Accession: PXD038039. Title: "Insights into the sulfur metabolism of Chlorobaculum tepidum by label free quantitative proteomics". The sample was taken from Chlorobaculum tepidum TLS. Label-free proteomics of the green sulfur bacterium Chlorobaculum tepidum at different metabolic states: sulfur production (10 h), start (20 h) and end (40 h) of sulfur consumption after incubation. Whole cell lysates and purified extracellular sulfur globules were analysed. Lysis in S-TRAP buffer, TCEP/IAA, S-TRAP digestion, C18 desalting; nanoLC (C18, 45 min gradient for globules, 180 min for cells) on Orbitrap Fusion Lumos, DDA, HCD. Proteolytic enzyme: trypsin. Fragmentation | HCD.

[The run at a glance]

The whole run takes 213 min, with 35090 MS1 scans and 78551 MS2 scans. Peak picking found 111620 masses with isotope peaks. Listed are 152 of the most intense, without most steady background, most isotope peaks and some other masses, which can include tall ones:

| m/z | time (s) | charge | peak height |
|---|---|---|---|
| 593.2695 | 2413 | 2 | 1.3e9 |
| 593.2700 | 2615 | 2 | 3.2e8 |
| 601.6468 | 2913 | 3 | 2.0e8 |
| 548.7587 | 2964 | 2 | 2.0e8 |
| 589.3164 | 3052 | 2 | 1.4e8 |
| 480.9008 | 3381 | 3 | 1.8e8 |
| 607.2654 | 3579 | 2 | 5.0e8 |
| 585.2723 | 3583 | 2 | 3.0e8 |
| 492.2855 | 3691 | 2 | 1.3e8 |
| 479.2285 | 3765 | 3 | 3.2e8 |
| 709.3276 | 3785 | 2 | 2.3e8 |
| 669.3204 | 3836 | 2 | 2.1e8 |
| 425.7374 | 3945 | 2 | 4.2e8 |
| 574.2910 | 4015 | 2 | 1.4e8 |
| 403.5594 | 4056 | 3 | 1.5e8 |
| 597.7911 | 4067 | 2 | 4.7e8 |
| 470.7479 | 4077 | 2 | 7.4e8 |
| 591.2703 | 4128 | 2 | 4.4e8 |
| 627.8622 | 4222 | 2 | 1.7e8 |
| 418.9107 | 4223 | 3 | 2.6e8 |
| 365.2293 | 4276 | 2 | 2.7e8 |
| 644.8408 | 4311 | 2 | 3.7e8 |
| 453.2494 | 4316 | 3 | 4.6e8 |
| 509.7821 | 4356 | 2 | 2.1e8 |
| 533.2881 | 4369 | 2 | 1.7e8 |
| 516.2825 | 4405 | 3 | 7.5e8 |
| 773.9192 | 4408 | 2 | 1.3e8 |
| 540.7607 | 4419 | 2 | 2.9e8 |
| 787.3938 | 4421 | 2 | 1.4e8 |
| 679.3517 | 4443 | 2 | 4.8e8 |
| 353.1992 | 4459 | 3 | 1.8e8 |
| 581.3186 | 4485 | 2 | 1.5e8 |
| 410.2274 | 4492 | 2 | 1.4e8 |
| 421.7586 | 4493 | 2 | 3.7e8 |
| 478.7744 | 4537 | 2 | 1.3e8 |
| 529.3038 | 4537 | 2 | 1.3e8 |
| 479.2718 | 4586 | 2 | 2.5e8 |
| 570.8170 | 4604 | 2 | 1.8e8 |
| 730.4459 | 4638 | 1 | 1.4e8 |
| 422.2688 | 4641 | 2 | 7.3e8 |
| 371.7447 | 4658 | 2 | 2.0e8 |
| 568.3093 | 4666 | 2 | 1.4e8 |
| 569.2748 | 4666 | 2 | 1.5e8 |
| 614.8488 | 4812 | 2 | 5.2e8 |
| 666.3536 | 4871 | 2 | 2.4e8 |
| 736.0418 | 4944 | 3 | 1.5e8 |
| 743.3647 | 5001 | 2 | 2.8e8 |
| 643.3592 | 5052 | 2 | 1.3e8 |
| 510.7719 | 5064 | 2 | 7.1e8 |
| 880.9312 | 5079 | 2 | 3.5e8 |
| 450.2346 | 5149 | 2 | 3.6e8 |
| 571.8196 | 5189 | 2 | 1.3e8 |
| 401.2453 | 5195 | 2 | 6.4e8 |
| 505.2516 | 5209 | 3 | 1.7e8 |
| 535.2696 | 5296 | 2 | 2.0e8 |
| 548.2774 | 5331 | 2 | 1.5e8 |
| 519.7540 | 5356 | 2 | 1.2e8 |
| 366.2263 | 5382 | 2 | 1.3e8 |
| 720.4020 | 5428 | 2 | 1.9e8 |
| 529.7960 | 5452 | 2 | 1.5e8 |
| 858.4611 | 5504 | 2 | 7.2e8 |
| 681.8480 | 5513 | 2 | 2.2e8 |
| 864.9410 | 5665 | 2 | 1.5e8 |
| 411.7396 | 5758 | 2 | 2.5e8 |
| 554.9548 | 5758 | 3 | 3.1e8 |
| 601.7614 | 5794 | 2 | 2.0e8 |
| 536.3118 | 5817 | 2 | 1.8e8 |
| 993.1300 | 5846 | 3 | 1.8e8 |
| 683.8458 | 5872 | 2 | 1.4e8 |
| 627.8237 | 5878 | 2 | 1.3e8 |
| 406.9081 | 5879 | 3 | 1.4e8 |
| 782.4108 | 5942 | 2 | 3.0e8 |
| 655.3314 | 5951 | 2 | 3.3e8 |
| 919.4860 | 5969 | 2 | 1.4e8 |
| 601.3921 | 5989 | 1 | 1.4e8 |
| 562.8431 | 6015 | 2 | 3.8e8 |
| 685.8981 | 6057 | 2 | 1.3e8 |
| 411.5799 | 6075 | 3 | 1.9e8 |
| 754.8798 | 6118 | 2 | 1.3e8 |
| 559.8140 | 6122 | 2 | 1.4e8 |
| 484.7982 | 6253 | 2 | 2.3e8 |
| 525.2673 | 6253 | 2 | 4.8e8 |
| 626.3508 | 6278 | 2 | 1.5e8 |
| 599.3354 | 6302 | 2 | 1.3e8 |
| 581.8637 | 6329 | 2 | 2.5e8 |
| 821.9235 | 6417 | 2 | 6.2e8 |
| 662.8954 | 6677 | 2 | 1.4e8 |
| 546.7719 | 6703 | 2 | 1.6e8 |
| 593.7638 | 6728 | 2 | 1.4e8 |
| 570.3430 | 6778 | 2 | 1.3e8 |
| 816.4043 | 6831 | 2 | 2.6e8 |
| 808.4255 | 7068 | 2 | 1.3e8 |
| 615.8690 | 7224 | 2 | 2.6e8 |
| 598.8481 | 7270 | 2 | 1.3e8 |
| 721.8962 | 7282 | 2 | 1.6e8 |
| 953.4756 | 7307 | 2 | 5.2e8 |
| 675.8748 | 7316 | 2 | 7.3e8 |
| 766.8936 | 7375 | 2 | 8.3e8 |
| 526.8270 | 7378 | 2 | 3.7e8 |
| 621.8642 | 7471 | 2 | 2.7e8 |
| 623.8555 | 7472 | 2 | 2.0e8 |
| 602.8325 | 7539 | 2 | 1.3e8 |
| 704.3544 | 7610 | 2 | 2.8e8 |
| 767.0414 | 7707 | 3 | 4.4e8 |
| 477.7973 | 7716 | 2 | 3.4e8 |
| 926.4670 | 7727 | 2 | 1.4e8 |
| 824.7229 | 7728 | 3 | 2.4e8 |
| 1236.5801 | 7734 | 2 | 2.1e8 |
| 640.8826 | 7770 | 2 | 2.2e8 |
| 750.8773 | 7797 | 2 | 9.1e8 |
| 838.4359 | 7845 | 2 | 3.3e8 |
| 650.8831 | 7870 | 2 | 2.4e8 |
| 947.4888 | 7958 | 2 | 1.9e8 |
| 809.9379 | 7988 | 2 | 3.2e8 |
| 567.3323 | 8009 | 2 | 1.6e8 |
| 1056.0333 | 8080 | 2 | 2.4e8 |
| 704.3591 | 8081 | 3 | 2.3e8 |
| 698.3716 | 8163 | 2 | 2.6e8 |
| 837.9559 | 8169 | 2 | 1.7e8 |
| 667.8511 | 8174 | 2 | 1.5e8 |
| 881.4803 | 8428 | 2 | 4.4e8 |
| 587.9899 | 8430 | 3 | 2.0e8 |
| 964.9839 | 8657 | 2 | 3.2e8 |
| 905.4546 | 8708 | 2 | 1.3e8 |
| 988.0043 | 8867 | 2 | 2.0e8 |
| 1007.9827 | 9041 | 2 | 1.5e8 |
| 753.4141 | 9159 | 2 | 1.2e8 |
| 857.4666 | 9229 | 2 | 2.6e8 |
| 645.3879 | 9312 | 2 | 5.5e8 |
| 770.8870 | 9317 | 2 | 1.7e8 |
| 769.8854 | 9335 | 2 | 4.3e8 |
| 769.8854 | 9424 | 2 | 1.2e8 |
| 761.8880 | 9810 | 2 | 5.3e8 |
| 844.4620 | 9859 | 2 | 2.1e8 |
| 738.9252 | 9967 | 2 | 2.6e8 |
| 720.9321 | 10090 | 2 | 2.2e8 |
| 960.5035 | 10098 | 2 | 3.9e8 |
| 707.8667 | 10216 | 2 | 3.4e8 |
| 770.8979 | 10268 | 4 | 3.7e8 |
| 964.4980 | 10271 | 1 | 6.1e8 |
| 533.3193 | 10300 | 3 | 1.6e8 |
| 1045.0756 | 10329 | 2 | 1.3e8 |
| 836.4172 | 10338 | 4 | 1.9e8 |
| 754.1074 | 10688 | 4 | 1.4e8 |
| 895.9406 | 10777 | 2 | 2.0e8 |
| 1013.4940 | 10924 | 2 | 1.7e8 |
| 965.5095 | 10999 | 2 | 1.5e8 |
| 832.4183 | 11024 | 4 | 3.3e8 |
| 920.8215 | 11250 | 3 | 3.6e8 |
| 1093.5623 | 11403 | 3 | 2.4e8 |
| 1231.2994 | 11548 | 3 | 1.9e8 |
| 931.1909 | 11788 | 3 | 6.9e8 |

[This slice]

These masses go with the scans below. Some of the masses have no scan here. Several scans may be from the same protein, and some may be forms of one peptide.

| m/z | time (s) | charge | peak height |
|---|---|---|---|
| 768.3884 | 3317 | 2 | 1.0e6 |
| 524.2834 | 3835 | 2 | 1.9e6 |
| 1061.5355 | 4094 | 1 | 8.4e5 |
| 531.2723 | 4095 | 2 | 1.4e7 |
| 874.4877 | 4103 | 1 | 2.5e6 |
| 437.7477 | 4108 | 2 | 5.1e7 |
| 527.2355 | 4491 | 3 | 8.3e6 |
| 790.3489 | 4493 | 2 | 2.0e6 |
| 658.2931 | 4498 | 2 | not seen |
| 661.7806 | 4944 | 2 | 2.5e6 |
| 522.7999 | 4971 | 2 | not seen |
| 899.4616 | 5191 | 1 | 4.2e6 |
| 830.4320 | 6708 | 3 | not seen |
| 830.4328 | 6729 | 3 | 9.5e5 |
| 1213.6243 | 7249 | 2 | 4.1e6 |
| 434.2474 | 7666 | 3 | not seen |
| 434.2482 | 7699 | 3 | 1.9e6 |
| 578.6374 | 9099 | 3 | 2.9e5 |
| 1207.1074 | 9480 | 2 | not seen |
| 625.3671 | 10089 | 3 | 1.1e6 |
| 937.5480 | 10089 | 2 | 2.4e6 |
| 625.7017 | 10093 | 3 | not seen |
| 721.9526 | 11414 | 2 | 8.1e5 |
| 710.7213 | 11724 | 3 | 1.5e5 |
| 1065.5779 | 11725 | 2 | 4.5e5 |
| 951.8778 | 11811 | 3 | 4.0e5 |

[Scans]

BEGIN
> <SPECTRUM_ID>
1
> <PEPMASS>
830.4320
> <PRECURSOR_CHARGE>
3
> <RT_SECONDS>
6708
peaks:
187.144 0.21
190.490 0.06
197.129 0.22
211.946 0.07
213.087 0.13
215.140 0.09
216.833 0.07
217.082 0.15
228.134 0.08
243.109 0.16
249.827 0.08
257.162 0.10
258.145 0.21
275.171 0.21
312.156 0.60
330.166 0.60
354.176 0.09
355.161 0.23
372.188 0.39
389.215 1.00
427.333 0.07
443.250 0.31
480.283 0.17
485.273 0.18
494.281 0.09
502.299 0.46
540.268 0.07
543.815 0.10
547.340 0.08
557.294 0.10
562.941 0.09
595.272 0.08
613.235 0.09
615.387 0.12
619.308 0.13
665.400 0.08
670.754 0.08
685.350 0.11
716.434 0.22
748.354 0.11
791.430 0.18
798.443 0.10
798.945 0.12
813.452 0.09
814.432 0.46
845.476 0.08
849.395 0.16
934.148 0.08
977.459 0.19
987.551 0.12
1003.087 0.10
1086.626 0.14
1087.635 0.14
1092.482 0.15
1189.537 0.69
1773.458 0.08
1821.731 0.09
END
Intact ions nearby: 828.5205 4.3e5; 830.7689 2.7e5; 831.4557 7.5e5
Putative IDs:
- TLPPEKEPLPVVPDQTESEIDR (prob. 0.90)
Source protein: Zinc metalloendopeptidase (CT0558, Q8KEX4)
Peaks accounted for:
ion	m/z
y5	619.308
y6	748.354
y7	849.395
y8	977.459
y9	1092.482
y10	1189.537
y10(2+)	595.272
b2	215.140
b2-H2O	197.129
b7-H2O(2+)	389.215
b9-H2O	987.551
b9-H2O(2+)	494.281
a2	187.144
VPD internal	312.156
SEI internal	330.166

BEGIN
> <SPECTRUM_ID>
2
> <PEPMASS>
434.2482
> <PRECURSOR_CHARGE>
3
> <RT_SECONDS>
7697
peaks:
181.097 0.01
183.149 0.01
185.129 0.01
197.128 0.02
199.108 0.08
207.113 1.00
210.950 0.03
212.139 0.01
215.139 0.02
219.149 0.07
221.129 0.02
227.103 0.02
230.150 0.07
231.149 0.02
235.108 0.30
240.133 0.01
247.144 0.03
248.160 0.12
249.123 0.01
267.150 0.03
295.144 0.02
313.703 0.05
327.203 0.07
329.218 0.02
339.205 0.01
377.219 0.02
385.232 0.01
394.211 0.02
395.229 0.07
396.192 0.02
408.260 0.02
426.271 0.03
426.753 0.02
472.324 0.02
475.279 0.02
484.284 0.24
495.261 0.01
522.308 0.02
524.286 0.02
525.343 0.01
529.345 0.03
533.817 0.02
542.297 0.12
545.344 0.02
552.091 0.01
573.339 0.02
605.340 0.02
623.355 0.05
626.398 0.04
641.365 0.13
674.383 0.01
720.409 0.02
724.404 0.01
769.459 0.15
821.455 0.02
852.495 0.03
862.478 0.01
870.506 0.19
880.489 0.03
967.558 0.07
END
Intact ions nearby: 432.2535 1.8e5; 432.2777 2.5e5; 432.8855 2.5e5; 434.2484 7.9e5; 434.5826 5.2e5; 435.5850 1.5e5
Putative IDs:
- SFVPTKVFFTK (prob. 0.99)
Source protein: Probable pyruvoyl-dependent arginine decarboxylase (pdaD, Q8KEX0)
Peaks accounted for:
ion	m/z
y2	248.160
y3	395.229
y4	542.297
y5	641.365
y6	769.459
y6(2+)	385.232
y7	870.506
y8	967.558
y8(2+)	484.284
y9(2+)	533.817
b2	235.108
y2-H2O	230.150
y3-H2O	377.219
y4-H2O	524.286
y5-H2O	623.355
y7-H2O	852.495
y7-H2O(2+)	426.753
y8-H2O(2+)	475.279
a2	207.113
PT-H2O internal	181.097
VP internal	197.128
PT internal	199.108
FV-CO internal	219.149
FT-CO internal	221.129
FV internal	247.144
FT internal	249.123
FF-CO internal	267.150
FF internal	295.144
PTK internal	327.203
TKV internal	329.218
VFF internal	394.211
FFT internal	396.192
VPTK internal	426.271
VFFT internal	495.261
KVFF internal	522.308
PTKVF internal	573.339
PTKVFF internal	720.409

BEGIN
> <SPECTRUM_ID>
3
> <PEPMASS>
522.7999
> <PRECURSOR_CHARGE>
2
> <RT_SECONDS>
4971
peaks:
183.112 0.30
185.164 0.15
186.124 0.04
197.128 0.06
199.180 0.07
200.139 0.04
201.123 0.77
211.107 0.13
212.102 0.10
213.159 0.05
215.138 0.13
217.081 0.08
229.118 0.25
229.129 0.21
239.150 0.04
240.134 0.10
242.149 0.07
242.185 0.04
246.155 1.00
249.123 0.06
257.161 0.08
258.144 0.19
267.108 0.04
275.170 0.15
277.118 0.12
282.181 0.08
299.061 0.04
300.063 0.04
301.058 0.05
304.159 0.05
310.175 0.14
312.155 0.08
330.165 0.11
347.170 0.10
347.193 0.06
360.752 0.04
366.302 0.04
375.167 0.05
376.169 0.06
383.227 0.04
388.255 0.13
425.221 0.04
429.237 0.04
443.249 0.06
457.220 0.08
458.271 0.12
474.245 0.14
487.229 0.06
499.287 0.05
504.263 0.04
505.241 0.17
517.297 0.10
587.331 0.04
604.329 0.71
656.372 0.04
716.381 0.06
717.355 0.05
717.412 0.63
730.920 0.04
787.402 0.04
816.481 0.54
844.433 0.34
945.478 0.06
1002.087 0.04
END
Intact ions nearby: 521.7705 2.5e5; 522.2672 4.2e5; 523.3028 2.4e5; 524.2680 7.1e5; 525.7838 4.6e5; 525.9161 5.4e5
Putative IDs:
- EVVLSEIQK (prob. 0.99)
Source protein: Zinc metalloendopeptidase (CT0558, Q8KEX4)
Peaks accounted for:
ion	m/z
y2	275.170
y3	388.255
y4	517.297
y5	604.329
y6	717.412
y7	816.481
b2	229.118
y2-H2O	257.161
y2-NH3	258.144
y4-H2O	499.287
b2-H2O	211.107
b3-H2O	310.175
a2	201.123
VL-CO internal	185.164
VL internal	213.159
SE internal	217.081
IQ internal	242.149
LSE-H2O internal	312.155
LSE internal	330.165
LSEI internal	443.249

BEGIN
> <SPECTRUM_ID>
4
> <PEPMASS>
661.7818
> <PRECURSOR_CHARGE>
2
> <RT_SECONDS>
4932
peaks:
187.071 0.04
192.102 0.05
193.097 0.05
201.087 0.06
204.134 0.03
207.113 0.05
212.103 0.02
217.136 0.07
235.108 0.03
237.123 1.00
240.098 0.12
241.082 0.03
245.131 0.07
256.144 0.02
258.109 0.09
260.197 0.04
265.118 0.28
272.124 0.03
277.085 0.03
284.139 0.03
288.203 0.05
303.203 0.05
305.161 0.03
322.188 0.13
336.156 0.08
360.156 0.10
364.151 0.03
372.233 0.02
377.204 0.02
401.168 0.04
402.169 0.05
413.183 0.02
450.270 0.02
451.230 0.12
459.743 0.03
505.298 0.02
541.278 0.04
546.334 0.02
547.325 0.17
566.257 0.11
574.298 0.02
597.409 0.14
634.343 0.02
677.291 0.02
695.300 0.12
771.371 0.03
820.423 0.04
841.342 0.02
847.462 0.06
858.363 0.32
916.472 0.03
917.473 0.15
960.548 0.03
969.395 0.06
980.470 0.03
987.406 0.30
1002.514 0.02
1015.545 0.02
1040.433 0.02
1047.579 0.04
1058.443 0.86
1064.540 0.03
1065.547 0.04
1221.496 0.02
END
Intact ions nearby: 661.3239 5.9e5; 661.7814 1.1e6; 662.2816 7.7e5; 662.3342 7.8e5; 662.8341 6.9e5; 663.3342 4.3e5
Putative IDs:
- TYAEYEDEFR (prob. 0.99)
Source protein: DsrM protein (dsrM, Q8KAB9)
Peaks accounted for:
ion	m/z
y2	322.188
y3	451.230
y4	566.257
y5	695.300
y6	858.363
y7	987.406
y8	1058.443
y9	1221.496
b2	265.118
b3	336.156
y2-NH3	305.161
y5-H2O	677.291
y6-NH3	841.342
y7-H2O	969.395
y8-H2O	1040.433
a2	237.123
AE internal	201.087
YA-CO internal	207.113
YA internal	235.108
YAE internal	364.151

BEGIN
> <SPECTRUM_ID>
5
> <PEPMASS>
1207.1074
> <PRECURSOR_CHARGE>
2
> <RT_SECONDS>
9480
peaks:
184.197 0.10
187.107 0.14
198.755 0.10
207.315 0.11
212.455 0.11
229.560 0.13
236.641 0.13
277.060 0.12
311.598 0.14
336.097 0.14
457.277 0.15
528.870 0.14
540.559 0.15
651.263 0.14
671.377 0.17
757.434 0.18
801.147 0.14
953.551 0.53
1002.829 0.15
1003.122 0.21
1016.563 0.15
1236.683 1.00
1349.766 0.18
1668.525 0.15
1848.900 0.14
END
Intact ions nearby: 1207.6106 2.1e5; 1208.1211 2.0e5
Putative IDs:
- VSVDFDQGESLPWPVNNGVVVR (prob. 0.60)
- none of these (prob. 0.40)
Source protein: Zinc metalloendopeptidase (CT0558, Q8KEX4), if the peptide is right
Peaks accounted for:
ion	m/z
y7	757.434
y9	953.551
y11	1236.683
y12	1349.766
b2	187.107

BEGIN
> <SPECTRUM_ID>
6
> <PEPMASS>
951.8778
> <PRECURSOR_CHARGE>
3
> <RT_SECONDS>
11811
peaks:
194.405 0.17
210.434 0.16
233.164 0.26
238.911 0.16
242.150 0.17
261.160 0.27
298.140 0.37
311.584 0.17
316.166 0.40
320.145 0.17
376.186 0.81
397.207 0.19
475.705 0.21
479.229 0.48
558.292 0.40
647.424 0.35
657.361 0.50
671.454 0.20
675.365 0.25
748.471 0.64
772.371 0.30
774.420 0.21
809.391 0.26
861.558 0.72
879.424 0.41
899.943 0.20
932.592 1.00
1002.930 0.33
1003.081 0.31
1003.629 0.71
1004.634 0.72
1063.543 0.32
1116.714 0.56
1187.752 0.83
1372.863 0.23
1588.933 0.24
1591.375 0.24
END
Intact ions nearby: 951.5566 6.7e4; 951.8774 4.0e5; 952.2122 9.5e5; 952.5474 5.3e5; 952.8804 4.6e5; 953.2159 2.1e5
Putative IDs:
- FLDVTVPAFYITDAIALAAITFLVLR (prob. 0.90)
Source protein: DsrM protein (dsrM, Q8KAB9)
Peaks accounted for:
ion	m/z
y5	647.424
y6	748.471
y7	861.558
y8	932.592
y9	1003.629
y10	1116.714
y11	1187.752
b2	261.160
b3	376.186
b6	675.365
b5-H2O	558.292
b6-H2O	657.361
a2	233.164
PAF internal	316.166
PAFY internal	479.229
y9 isotope	1004.634

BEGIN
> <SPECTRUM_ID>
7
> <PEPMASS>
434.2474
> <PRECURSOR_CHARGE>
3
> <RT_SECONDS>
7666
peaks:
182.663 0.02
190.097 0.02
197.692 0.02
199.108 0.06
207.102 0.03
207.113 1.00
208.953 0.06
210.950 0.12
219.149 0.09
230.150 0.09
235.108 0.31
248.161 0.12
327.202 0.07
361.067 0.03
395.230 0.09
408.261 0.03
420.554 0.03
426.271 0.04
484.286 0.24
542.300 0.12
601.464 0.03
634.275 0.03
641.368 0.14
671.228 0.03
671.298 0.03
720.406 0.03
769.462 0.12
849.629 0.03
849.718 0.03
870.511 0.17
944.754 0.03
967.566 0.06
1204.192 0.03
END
Same precursor as scan 2. Shared peaks include that scan's y2, y3, y4, y5, y6, y7, y8 and y8(2+).
Putative IDs:
- SFVPTKVFFTK (prob. 0.99)
Source protein: Probable pyruvoyl-dependent arginine decarboxylase (pdaD, Q8KEX0)
Peaks accounted for:
ion	m/z
y2	248.161
y3	395.230
y4	542.300
y5	641.368
y6	769.462
y7	870.511
y8	967.566
y8(2+)	484.286
b2	235.108
y2-H2O	230.150
a2	207.113
PT internal	199.108
PTK internal	327.202
VPTK internal	426.271
PTKVFF internal	720.406

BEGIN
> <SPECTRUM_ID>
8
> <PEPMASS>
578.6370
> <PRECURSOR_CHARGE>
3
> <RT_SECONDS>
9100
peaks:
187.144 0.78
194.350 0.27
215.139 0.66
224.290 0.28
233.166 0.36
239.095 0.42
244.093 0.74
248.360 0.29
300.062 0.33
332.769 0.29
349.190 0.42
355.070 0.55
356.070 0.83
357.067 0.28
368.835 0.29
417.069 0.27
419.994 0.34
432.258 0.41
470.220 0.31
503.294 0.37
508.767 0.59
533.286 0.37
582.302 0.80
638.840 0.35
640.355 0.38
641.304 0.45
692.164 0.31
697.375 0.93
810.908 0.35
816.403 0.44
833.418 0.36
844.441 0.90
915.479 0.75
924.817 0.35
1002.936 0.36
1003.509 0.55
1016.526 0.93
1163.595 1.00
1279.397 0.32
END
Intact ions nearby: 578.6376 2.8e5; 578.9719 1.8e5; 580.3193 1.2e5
Putative IDs:
- LTNELFTAFGHAVTGR (prob. 0.99)
Source protein: Membrane protein, putative (CT1887, Q8KBA2)
Peaks accounted for:
ion	m/z
y4	432.258
y5	503.294
y6	640.355
y7	697.375
y7(2+)	349.190
y8	844.441
y9	915.479
y10	1016.526
y10(2+)	508.767
y11	1163.595
y11(2+)	582.302
y12(2+)	638.840
y15(2+)	810.908
b2	215.139
a2	187.144
NE internal	244.093

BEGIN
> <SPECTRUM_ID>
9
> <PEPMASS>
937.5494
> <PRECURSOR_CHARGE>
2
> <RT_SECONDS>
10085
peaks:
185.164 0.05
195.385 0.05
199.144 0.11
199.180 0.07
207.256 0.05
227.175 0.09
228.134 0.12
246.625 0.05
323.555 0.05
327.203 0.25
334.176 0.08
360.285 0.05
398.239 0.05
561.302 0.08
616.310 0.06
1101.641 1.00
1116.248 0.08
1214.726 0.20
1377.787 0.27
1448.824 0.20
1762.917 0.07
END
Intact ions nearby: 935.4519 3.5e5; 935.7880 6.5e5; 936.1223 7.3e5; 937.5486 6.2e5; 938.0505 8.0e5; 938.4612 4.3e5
Putative IDs:
- VVQVAYLPTFGNVVIVR (prob. 0.90)
Source protein: Zinc metalloendopeptidase (CT0558, Q8KEX4)
Peaks accounted for:
ion	m/z
y10	1101.641
y11	1214.726
y12	1377.787
y13	1448.824
b2	199.144
b3	327.203
VQ internal	228.134
VAY internal	334.176
VQVA internal	398.239
PTFGNV internal	616.310

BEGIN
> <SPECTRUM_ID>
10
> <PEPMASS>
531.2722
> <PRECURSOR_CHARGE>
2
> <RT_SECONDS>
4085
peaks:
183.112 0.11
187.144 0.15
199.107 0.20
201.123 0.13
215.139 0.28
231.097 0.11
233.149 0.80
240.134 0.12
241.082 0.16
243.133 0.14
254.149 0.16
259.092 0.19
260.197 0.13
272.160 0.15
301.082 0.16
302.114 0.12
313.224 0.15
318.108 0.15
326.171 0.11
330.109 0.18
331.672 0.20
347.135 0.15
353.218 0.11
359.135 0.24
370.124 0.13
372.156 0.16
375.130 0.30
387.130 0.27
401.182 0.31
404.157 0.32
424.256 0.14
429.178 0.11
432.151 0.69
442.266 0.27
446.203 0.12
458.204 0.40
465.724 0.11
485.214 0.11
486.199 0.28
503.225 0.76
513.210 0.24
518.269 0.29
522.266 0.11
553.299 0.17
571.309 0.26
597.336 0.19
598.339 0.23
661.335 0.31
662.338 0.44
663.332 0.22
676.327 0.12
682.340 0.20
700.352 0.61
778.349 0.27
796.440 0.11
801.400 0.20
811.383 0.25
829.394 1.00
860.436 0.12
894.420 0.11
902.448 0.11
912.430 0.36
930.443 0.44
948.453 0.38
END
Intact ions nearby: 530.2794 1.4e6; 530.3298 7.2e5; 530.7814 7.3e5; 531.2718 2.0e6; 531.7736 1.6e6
Putative IDs:
- KALEEEETL (prob. 0.99)
Source protein: Membrane protein, putative (CT1887, Q8KBA2)
Peaks accounted for:
ion	m/z
y2	233.149
b3	313.224
b4	442.266
b5	571.309
b6	700.352
b7	829.394
b8	930.443
b8(2+)	465.724
y2-H2O	215.139
b2-NH3	183.112
b4-H2O	424.256
b5-H2O	553.299
b6-H2O	682.340
b7-H2O	811.383
b8-H2O	912.430
a7	801.400
a8	902.448
precursor-H2O(2+)	522.266

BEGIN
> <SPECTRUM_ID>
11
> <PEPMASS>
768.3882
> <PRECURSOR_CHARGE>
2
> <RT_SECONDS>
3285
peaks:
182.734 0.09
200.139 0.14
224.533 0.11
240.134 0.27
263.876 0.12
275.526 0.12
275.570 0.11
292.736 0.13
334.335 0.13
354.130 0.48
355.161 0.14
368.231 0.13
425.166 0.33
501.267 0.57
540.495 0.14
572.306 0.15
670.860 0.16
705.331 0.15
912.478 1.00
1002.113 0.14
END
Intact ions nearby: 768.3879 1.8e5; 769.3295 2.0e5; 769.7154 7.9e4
Putative IDs: no reliable match

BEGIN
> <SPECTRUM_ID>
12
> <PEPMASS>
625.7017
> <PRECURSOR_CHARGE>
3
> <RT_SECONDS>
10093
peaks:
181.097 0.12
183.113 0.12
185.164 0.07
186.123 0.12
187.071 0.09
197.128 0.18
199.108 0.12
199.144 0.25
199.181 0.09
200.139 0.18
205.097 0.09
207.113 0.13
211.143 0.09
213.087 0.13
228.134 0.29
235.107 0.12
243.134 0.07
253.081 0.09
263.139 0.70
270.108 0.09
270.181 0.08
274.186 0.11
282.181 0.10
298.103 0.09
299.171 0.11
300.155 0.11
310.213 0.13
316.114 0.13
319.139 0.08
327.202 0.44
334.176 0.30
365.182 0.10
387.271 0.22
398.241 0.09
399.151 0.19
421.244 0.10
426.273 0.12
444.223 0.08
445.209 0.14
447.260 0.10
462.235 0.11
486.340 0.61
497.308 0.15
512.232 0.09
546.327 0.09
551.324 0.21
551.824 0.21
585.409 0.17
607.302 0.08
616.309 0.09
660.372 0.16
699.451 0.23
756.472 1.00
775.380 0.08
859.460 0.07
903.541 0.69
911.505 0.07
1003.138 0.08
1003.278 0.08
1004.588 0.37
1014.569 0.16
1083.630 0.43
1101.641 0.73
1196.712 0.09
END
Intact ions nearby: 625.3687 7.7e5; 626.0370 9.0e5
Putative IDs:
- VVQVAYLPTFGNVVIVR via the M+1 peak (prob. 0.99)
Source protein: Zinc metalloendopeptidase (CT0558, Q8KEX4)
Peaks accounted for:
ion	m/z
y2	274.186
y3	387.271
y4	486.340
y5	585.409
y6	699.451
y7	756.472
y8	903.541
y9	1004.588
y10	1101.641
y10(2+)	551.324
b2	199.144
b3	327.202
b4	426.273
b5	497.308
b6	660.372
y10-H2O	1083.630
y11-H2O	1196.712
PT-H2O internal	181.097
PT internal	199.108
VQ-CO internal	200.139
FG internal	205.097
AY-CO internal	207.113
LP internal	211.143
VQ internal	228.134
AY internal	235.107
QVA internal	299.171
FGN internal	319.139
VAY internal	334.176
VQVA internal	398.241
VAYL internal	447.260
QVAY internal	462.235
PTFGNV internal	616.309
y10(2+) isotope	551.824

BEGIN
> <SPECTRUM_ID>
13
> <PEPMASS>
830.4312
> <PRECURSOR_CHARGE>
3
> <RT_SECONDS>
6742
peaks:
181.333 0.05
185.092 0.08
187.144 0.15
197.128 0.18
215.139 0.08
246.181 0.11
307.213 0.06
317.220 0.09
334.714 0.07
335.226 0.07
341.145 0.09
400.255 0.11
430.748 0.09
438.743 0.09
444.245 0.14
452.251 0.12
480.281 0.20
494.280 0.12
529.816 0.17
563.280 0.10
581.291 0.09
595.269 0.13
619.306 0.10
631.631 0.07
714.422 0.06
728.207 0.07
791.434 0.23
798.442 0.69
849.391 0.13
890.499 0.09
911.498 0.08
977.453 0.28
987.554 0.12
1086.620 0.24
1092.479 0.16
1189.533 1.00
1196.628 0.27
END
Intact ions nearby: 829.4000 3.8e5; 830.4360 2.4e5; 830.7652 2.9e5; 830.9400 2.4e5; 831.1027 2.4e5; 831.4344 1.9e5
Same precursor as scan 1. Shared peaks include that scan's b2, y5, y7, y8, y9, y10 and y10(2+).
Putative IDs:
- TLPPEKEPLPVVPDQTESEIDR (prob. 0.90)
Source protein: Zinc metalloendopeptidase (CT0558, Q8KEX4)
Peaks accounted for:
ion	m/z
y5	619.306
y7	849.391
y8	977.453
y9	1092.479
y10	1189.533
y10(2+)	595.269
b2	215.139
b2-H2O	197.128
b9-H2O	987.554
b9-H2O(2+)	494.280
a2	187.144
PDQ internal	341.145
PPEK internal	452.251
PPEKE internal	581.291

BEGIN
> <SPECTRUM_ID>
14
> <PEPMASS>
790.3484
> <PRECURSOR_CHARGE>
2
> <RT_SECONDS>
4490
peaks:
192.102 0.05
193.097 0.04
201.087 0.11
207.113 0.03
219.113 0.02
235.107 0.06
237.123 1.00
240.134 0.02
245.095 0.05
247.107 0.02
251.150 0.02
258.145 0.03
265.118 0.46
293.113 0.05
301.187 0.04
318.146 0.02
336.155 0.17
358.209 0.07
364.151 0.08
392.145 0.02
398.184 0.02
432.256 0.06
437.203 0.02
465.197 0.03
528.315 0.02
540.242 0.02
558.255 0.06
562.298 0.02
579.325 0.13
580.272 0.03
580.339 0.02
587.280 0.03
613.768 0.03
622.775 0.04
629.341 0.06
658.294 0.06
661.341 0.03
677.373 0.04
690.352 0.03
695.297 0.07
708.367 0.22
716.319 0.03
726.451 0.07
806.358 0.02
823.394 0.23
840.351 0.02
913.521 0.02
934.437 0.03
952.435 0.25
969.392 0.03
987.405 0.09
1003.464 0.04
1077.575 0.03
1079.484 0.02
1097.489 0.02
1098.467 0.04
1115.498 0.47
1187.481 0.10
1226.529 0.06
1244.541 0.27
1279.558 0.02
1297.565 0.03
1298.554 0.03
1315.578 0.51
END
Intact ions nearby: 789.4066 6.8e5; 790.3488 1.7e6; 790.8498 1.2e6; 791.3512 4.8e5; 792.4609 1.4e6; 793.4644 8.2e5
Compared with scan 4, the neutral mass is about 257.13 Da heavier. Shared peaks include scan 4's b2 and b3. Moved by the same mass: that scan's y2 to 579.325 (y4 here), y3 to 708.367 (y5 here), y4 to 823.394 (y6 here), y5 to 952.435 (y7 here), y6 to 1115.498 (y8 here).
Putative IDs:
- TYAEYEDEFREK (prob. 0.99)
Source protein: DsrM protein (dsrM, Q8KAB9)
Peaks accounted for:
ion	m/z
y3	432.256
y4	579.325
y5	708.367
y6	823.394
y7	952.435
y8	1115.498
y8(2+)	558.255
y9	1244.541
y9(2+)	622.775
y10	1315.578
y10(2+)	658.294
b2	265.118
b3	336.155
b4	465.197
y2-H2O	258.145
y4-NH3	562.298
y5-H2O	690.352
y8-H2O	1097.489
y8-NH3	1098.467
y9-H2O	1226.529
y9-H2O(2+)	613.768
y10-H2O	1297.565
y10-NH3	1298.554
b2-H2O	247.107
b3-H2O	318.146
a2	237.123
a4	437.203
AE internal	201.087
YA-CO internal	207.113
YA internal	235.107
EY internal	293.113
YAE internal	364.151
DEF internal	392.145

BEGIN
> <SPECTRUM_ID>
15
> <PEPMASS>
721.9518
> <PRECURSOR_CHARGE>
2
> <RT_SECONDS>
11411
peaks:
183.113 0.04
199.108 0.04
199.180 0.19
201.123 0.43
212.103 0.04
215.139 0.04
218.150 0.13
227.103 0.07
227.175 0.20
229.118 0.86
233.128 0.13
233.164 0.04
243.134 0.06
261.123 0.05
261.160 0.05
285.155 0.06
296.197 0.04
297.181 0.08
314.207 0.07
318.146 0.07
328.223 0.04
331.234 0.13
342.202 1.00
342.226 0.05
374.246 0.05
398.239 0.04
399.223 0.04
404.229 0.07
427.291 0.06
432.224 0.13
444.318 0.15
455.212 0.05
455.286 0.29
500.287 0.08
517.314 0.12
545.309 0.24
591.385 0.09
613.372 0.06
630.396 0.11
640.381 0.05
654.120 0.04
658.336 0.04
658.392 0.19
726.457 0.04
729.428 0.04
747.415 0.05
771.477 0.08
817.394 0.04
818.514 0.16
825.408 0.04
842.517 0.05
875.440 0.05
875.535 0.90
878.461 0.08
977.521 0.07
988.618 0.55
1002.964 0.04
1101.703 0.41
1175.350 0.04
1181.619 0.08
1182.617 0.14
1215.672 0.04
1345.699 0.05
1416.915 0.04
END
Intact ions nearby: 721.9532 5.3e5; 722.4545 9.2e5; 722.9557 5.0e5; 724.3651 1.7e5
Putative IDs:
- DLILLGGGLFLLAK (prob. 0.99)
Source protein: Membrane protein, putative (CT1887, Q8KBA2)
Peaks accounted for:
ion	m/z
y2	218.150
y3	331.234
y4	444.318
y5	591.385
y8	818.514
y9	875.535
y10	988.618
y11	1101.703
b2	229.118
b3	342.202
b4	455.286
y4-NH3	427.291
a2	201.123
a3	314.207
LI-CO internal	199.180
LI internal	227.175
LF-CO internal	233.164
LF internal	261.160
LGGG internal	285.155
LFL internal	374.246

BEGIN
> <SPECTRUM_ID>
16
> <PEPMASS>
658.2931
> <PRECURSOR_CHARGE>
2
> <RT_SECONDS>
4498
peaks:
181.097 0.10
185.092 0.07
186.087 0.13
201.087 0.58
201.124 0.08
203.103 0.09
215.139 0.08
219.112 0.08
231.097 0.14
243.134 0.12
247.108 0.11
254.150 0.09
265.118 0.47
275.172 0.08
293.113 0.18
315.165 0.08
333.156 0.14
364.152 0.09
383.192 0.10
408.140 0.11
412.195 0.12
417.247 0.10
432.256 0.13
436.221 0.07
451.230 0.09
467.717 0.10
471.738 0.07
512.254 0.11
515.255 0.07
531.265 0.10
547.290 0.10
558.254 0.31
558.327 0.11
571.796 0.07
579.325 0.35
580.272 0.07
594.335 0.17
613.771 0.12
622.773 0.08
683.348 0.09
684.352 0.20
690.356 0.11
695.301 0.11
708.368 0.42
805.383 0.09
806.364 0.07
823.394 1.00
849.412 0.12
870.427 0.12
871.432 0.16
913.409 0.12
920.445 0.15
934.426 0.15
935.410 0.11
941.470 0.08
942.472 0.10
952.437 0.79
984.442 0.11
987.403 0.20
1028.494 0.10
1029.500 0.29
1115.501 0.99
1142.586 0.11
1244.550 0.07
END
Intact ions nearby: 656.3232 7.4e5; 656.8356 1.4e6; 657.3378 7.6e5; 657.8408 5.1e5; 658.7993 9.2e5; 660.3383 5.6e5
Relative to scan 14, the neutral mass is about 264.11 Da lighter. Shared peaks include scan 14's y4, y5, y6, y7, y8, y8(2+), y9 and y9(2+). Moved by the same mass: scan 14's b4 to 201.087 (b2 here).
Putative IDs:
- AEYEDEFREK (prob. 0.99)
Source protein: DsrM protein (dsrM, Q8KAB9)
Peaks accounted for:
ion	m/z
y3	432.256
y4	579.325
y5	708.368
y6	823.394
y7	952.437
y8	1115.501
y8(2+)	558.254
y9	1244.550
y9(2+)	622.773
b2	201.087
b3	364.152
y5-H2O	690.356
y6-H2O	805.383
y6-NH3	806.364
y7-H2O	934.426
y7-NH3	935.410
y7-H2O(2+)	467.717
y9-H2O(2+)	613.771
EY-CO internal	265.118
EY internal	293.113
YED internal	408.140

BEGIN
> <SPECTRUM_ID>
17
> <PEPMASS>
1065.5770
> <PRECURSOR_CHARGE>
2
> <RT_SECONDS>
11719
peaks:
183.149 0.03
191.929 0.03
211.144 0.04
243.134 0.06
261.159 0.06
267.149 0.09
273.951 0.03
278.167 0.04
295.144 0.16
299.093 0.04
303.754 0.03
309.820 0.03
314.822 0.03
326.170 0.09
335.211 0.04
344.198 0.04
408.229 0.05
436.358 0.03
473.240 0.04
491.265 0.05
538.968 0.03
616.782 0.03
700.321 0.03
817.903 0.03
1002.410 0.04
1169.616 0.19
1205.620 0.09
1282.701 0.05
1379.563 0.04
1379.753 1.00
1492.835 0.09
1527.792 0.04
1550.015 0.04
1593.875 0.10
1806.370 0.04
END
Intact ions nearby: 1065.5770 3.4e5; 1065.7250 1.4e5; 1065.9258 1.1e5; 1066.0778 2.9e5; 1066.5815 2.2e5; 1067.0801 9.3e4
Putative IDs:
- FFLETLPLPIELLENADR (prob. 0.90)
Source protein: DsrM protein (dsrM, Q8KAB9)
Peaks accounted for:
ion	m/z
y10	1169.616
y11	1282.701
y12	1379.753
y13	1492.835
y14	1593.875
b2	295.144
b3	408.229
y6-NH3	700.321
a2	267.149
LP-CO internal	183.149
LP internal	211.144
LE internal	243.134
FL internal	261.159

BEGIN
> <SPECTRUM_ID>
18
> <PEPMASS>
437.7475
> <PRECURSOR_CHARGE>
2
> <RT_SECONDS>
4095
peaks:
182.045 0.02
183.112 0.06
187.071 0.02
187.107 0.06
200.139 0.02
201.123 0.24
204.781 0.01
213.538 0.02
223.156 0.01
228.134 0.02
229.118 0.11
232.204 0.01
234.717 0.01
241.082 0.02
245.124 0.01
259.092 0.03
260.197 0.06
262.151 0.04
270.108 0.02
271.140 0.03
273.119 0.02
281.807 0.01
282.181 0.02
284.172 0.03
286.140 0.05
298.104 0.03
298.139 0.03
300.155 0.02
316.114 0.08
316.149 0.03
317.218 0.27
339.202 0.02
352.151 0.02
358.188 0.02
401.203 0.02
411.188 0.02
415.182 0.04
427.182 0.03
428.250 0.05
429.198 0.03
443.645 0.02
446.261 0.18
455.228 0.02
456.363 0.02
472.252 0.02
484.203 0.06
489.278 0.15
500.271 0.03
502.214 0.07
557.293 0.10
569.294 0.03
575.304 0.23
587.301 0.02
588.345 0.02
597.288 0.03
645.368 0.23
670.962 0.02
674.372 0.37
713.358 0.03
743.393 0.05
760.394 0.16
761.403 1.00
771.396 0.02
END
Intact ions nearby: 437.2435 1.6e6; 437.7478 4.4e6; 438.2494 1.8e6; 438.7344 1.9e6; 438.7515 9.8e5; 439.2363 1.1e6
Putative IDs:
- ISVEEGLK (prob. 0.99)
Source protein: Probable pyruvoyl-dependent arginine decarboxylase (pdaD, Q8KEX0)
Peaks accounted for:
ion	m/z
y2	260.197
y3	317.218
y4	446.261
y5	575.304
y6	674.372
y7	761.403
b2	201.123
y4-H2O	428.250
y5-H2O	557.293
y7-H2O	743.393
b2-H2O	183.112
b3-H2O	282.181
b6-H2O	597.288
EG internal	187.071
SV internal	187.107
EE-H2O internal	241.082
EE internal	259.092
EEG-H2O internal	298.104
SVE-H2O internal	298.139
EGL internal	300.155
EEG internal	316.114
SVE internal	316.149
VEEG internal	415.182
EEGL internal	429.198
Apparently also in the isolation window: LDGVNLSR (2+, m/z 437.24): b2 229.118, y2 262.151, b3 286.140, y4 489.278, y5 588.345, y6 645.368, y7 760.394

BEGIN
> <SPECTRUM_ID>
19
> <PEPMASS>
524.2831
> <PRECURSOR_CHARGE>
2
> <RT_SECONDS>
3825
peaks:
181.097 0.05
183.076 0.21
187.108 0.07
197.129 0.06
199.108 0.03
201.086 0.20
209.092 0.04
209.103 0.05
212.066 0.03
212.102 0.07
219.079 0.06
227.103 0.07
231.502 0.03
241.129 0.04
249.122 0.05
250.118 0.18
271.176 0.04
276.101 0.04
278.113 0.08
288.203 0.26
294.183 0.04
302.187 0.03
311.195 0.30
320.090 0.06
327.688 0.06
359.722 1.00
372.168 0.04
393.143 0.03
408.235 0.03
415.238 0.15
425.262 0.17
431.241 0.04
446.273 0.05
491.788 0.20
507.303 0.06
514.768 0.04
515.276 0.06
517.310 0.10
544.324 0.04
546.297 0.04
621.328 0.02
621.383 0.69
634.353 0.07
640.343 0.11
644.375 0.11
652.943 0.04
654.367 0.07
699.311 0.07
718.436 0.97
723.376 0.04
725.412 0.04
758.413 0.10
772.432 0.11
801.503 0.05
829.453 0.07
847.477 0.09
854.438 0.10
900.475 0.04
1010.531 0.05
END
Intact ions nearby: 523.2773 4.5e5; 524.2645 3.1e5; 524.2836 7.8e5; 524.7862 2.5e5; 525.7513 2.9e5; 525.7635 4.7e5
Putative IDs:
- EAEPPVHLR (prob. 0.99)
Source protein: Membrane protein, putative (CT1887, Q8KBA2)
Peaks accounted for:
ion	m/z
y2	288.203
y3	425.262
y5	621.383
y5(2+)	311.195
y6	718.436
y6(2+)	359.722
y7	847.477
b2	201.086
y2-NH3	271.176
y3-NH3	408.235
y4-NH3	507.303
y7-H2O(2+)	415.238
b2-H2O	183.076
precursor-H2O(2+)	515.276
PV internal	197.129
EP-CO internal	199.108
EP-H2O internal	209.092
EP internal	227.103
PPV internal	294.183
PPVH internal	431.241
PPVHL internal	544.324

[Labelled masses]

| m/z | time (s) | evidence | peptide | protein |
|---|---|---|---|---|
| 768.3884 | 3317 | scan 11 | unlabelled | - |
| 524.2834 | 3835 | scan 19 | EAEPPVHLR | Membrane protein, putative (Q8KBA2) |
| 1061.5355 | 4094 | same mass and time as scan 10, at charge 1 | KALEEEETL | Membrane protein, putative (Q8KBA2) |
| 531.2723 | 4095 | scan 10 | KALEEEETL | Membrane protein, putative (Q8KBA2) |
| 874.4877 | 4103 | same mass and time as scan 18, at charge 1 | ISVEEGLK | pdaD |
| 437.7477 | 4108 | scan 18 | ISVEEGLK | pdaD |
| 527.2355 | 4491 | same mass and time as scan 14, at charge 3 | TYAEYEDEFREK | dsrM |
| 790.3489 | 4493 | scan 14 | TYAEYEDEFREK | dsrM |
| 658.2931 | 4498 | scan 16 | AEYEDEFREK | dsrM |
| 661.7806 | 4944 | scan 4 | TYAEYEDEFR | dsrM |
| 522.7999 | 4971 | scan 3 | EVVLSEIQK | Zinc metalloendopeptidase (Q8KEX4) |
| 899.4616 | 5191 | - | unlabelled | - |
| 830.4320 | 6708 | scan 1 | TLPPEKEPLPVVPDQTESEIDR | Zinc metalloendopeptidase (Q8KEX4) |
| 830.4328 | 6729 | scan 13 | TLPPEKEPLPVVPDQTESEIDR | Zinc metalloendopeptidase (Q8KEX4) |
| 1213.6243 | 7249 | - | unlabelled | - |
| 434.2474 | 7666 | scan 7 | SFVPTKVFFTK | pdaD |
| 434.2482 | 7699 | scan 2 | SFVPTKVFFTK | pdaD |
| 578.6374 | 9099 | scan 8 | LTNELFTAFGHAVTGR | Membrane protein, putative (Q8KBA2) |
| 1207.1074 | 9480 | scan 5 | VSVDFDQGESLPWPVNNGVVVR (uncertain) | Zinc metalloendopeptidase (Q8KEX4), if the peptide is right |
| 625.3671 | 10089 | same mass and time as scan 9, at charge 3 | VVQVAYLPTFGNVVIVR | Zinc metalloendopeptidase (Q8KEX4) |
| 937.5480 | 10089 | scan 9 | VVQVAYLPTFGNVVIVR | Zinc metalloendopeptidase (Q8KEX4) |
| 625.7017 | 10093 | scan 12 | VVQVAYLPTFGNVVIVR via the M+1 peak | Zinc metalloendopeptidase (Q8KEX4) |
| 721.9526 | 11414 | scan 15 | DLILLGGGLFLLAK | Membrane protein, putative (Q8KBA2) |
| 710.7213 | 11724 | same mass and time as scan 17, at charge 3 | FFLETLPLPIELLENADR | dsrM |
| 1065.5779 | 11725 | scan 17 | FFLETLPLPIELLENADR | dsrM |
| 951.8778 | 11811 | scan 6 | FLDVTVPAFYITDAIALAAITFLVLR | dsrM |

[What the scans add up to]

- Scans 1, 3, 9, 12 and 13: 3 peptides of Zinc metalloendopeptidase (CT0558, Q8KEX4). These scans cover residues 47-55, 147-168 and 227-243 of its 303 residues. Scan 5 may belong here too.
- Scans 2, 7 and 18: 2 peptides of Probable pyruvoyl-dependent arginine decarboxylase (pdaD, Q8KEX0). These scans cover residues 2-12 and 52-59 of its 181 residues.
- Scans 4, 6, 14, 16 and 17: 5 peptides of DsrM protein (dsrM, Q8KAB9). These scans cover residues 147-190 and 309-320 of its 331 residues.
- Scans 8, 10, 15 and 19: 4 peptides of Membrane protein, putative (CT1887, Q8KBA2). These scans cover residues 71-100 and 234-251 of its 251 residues.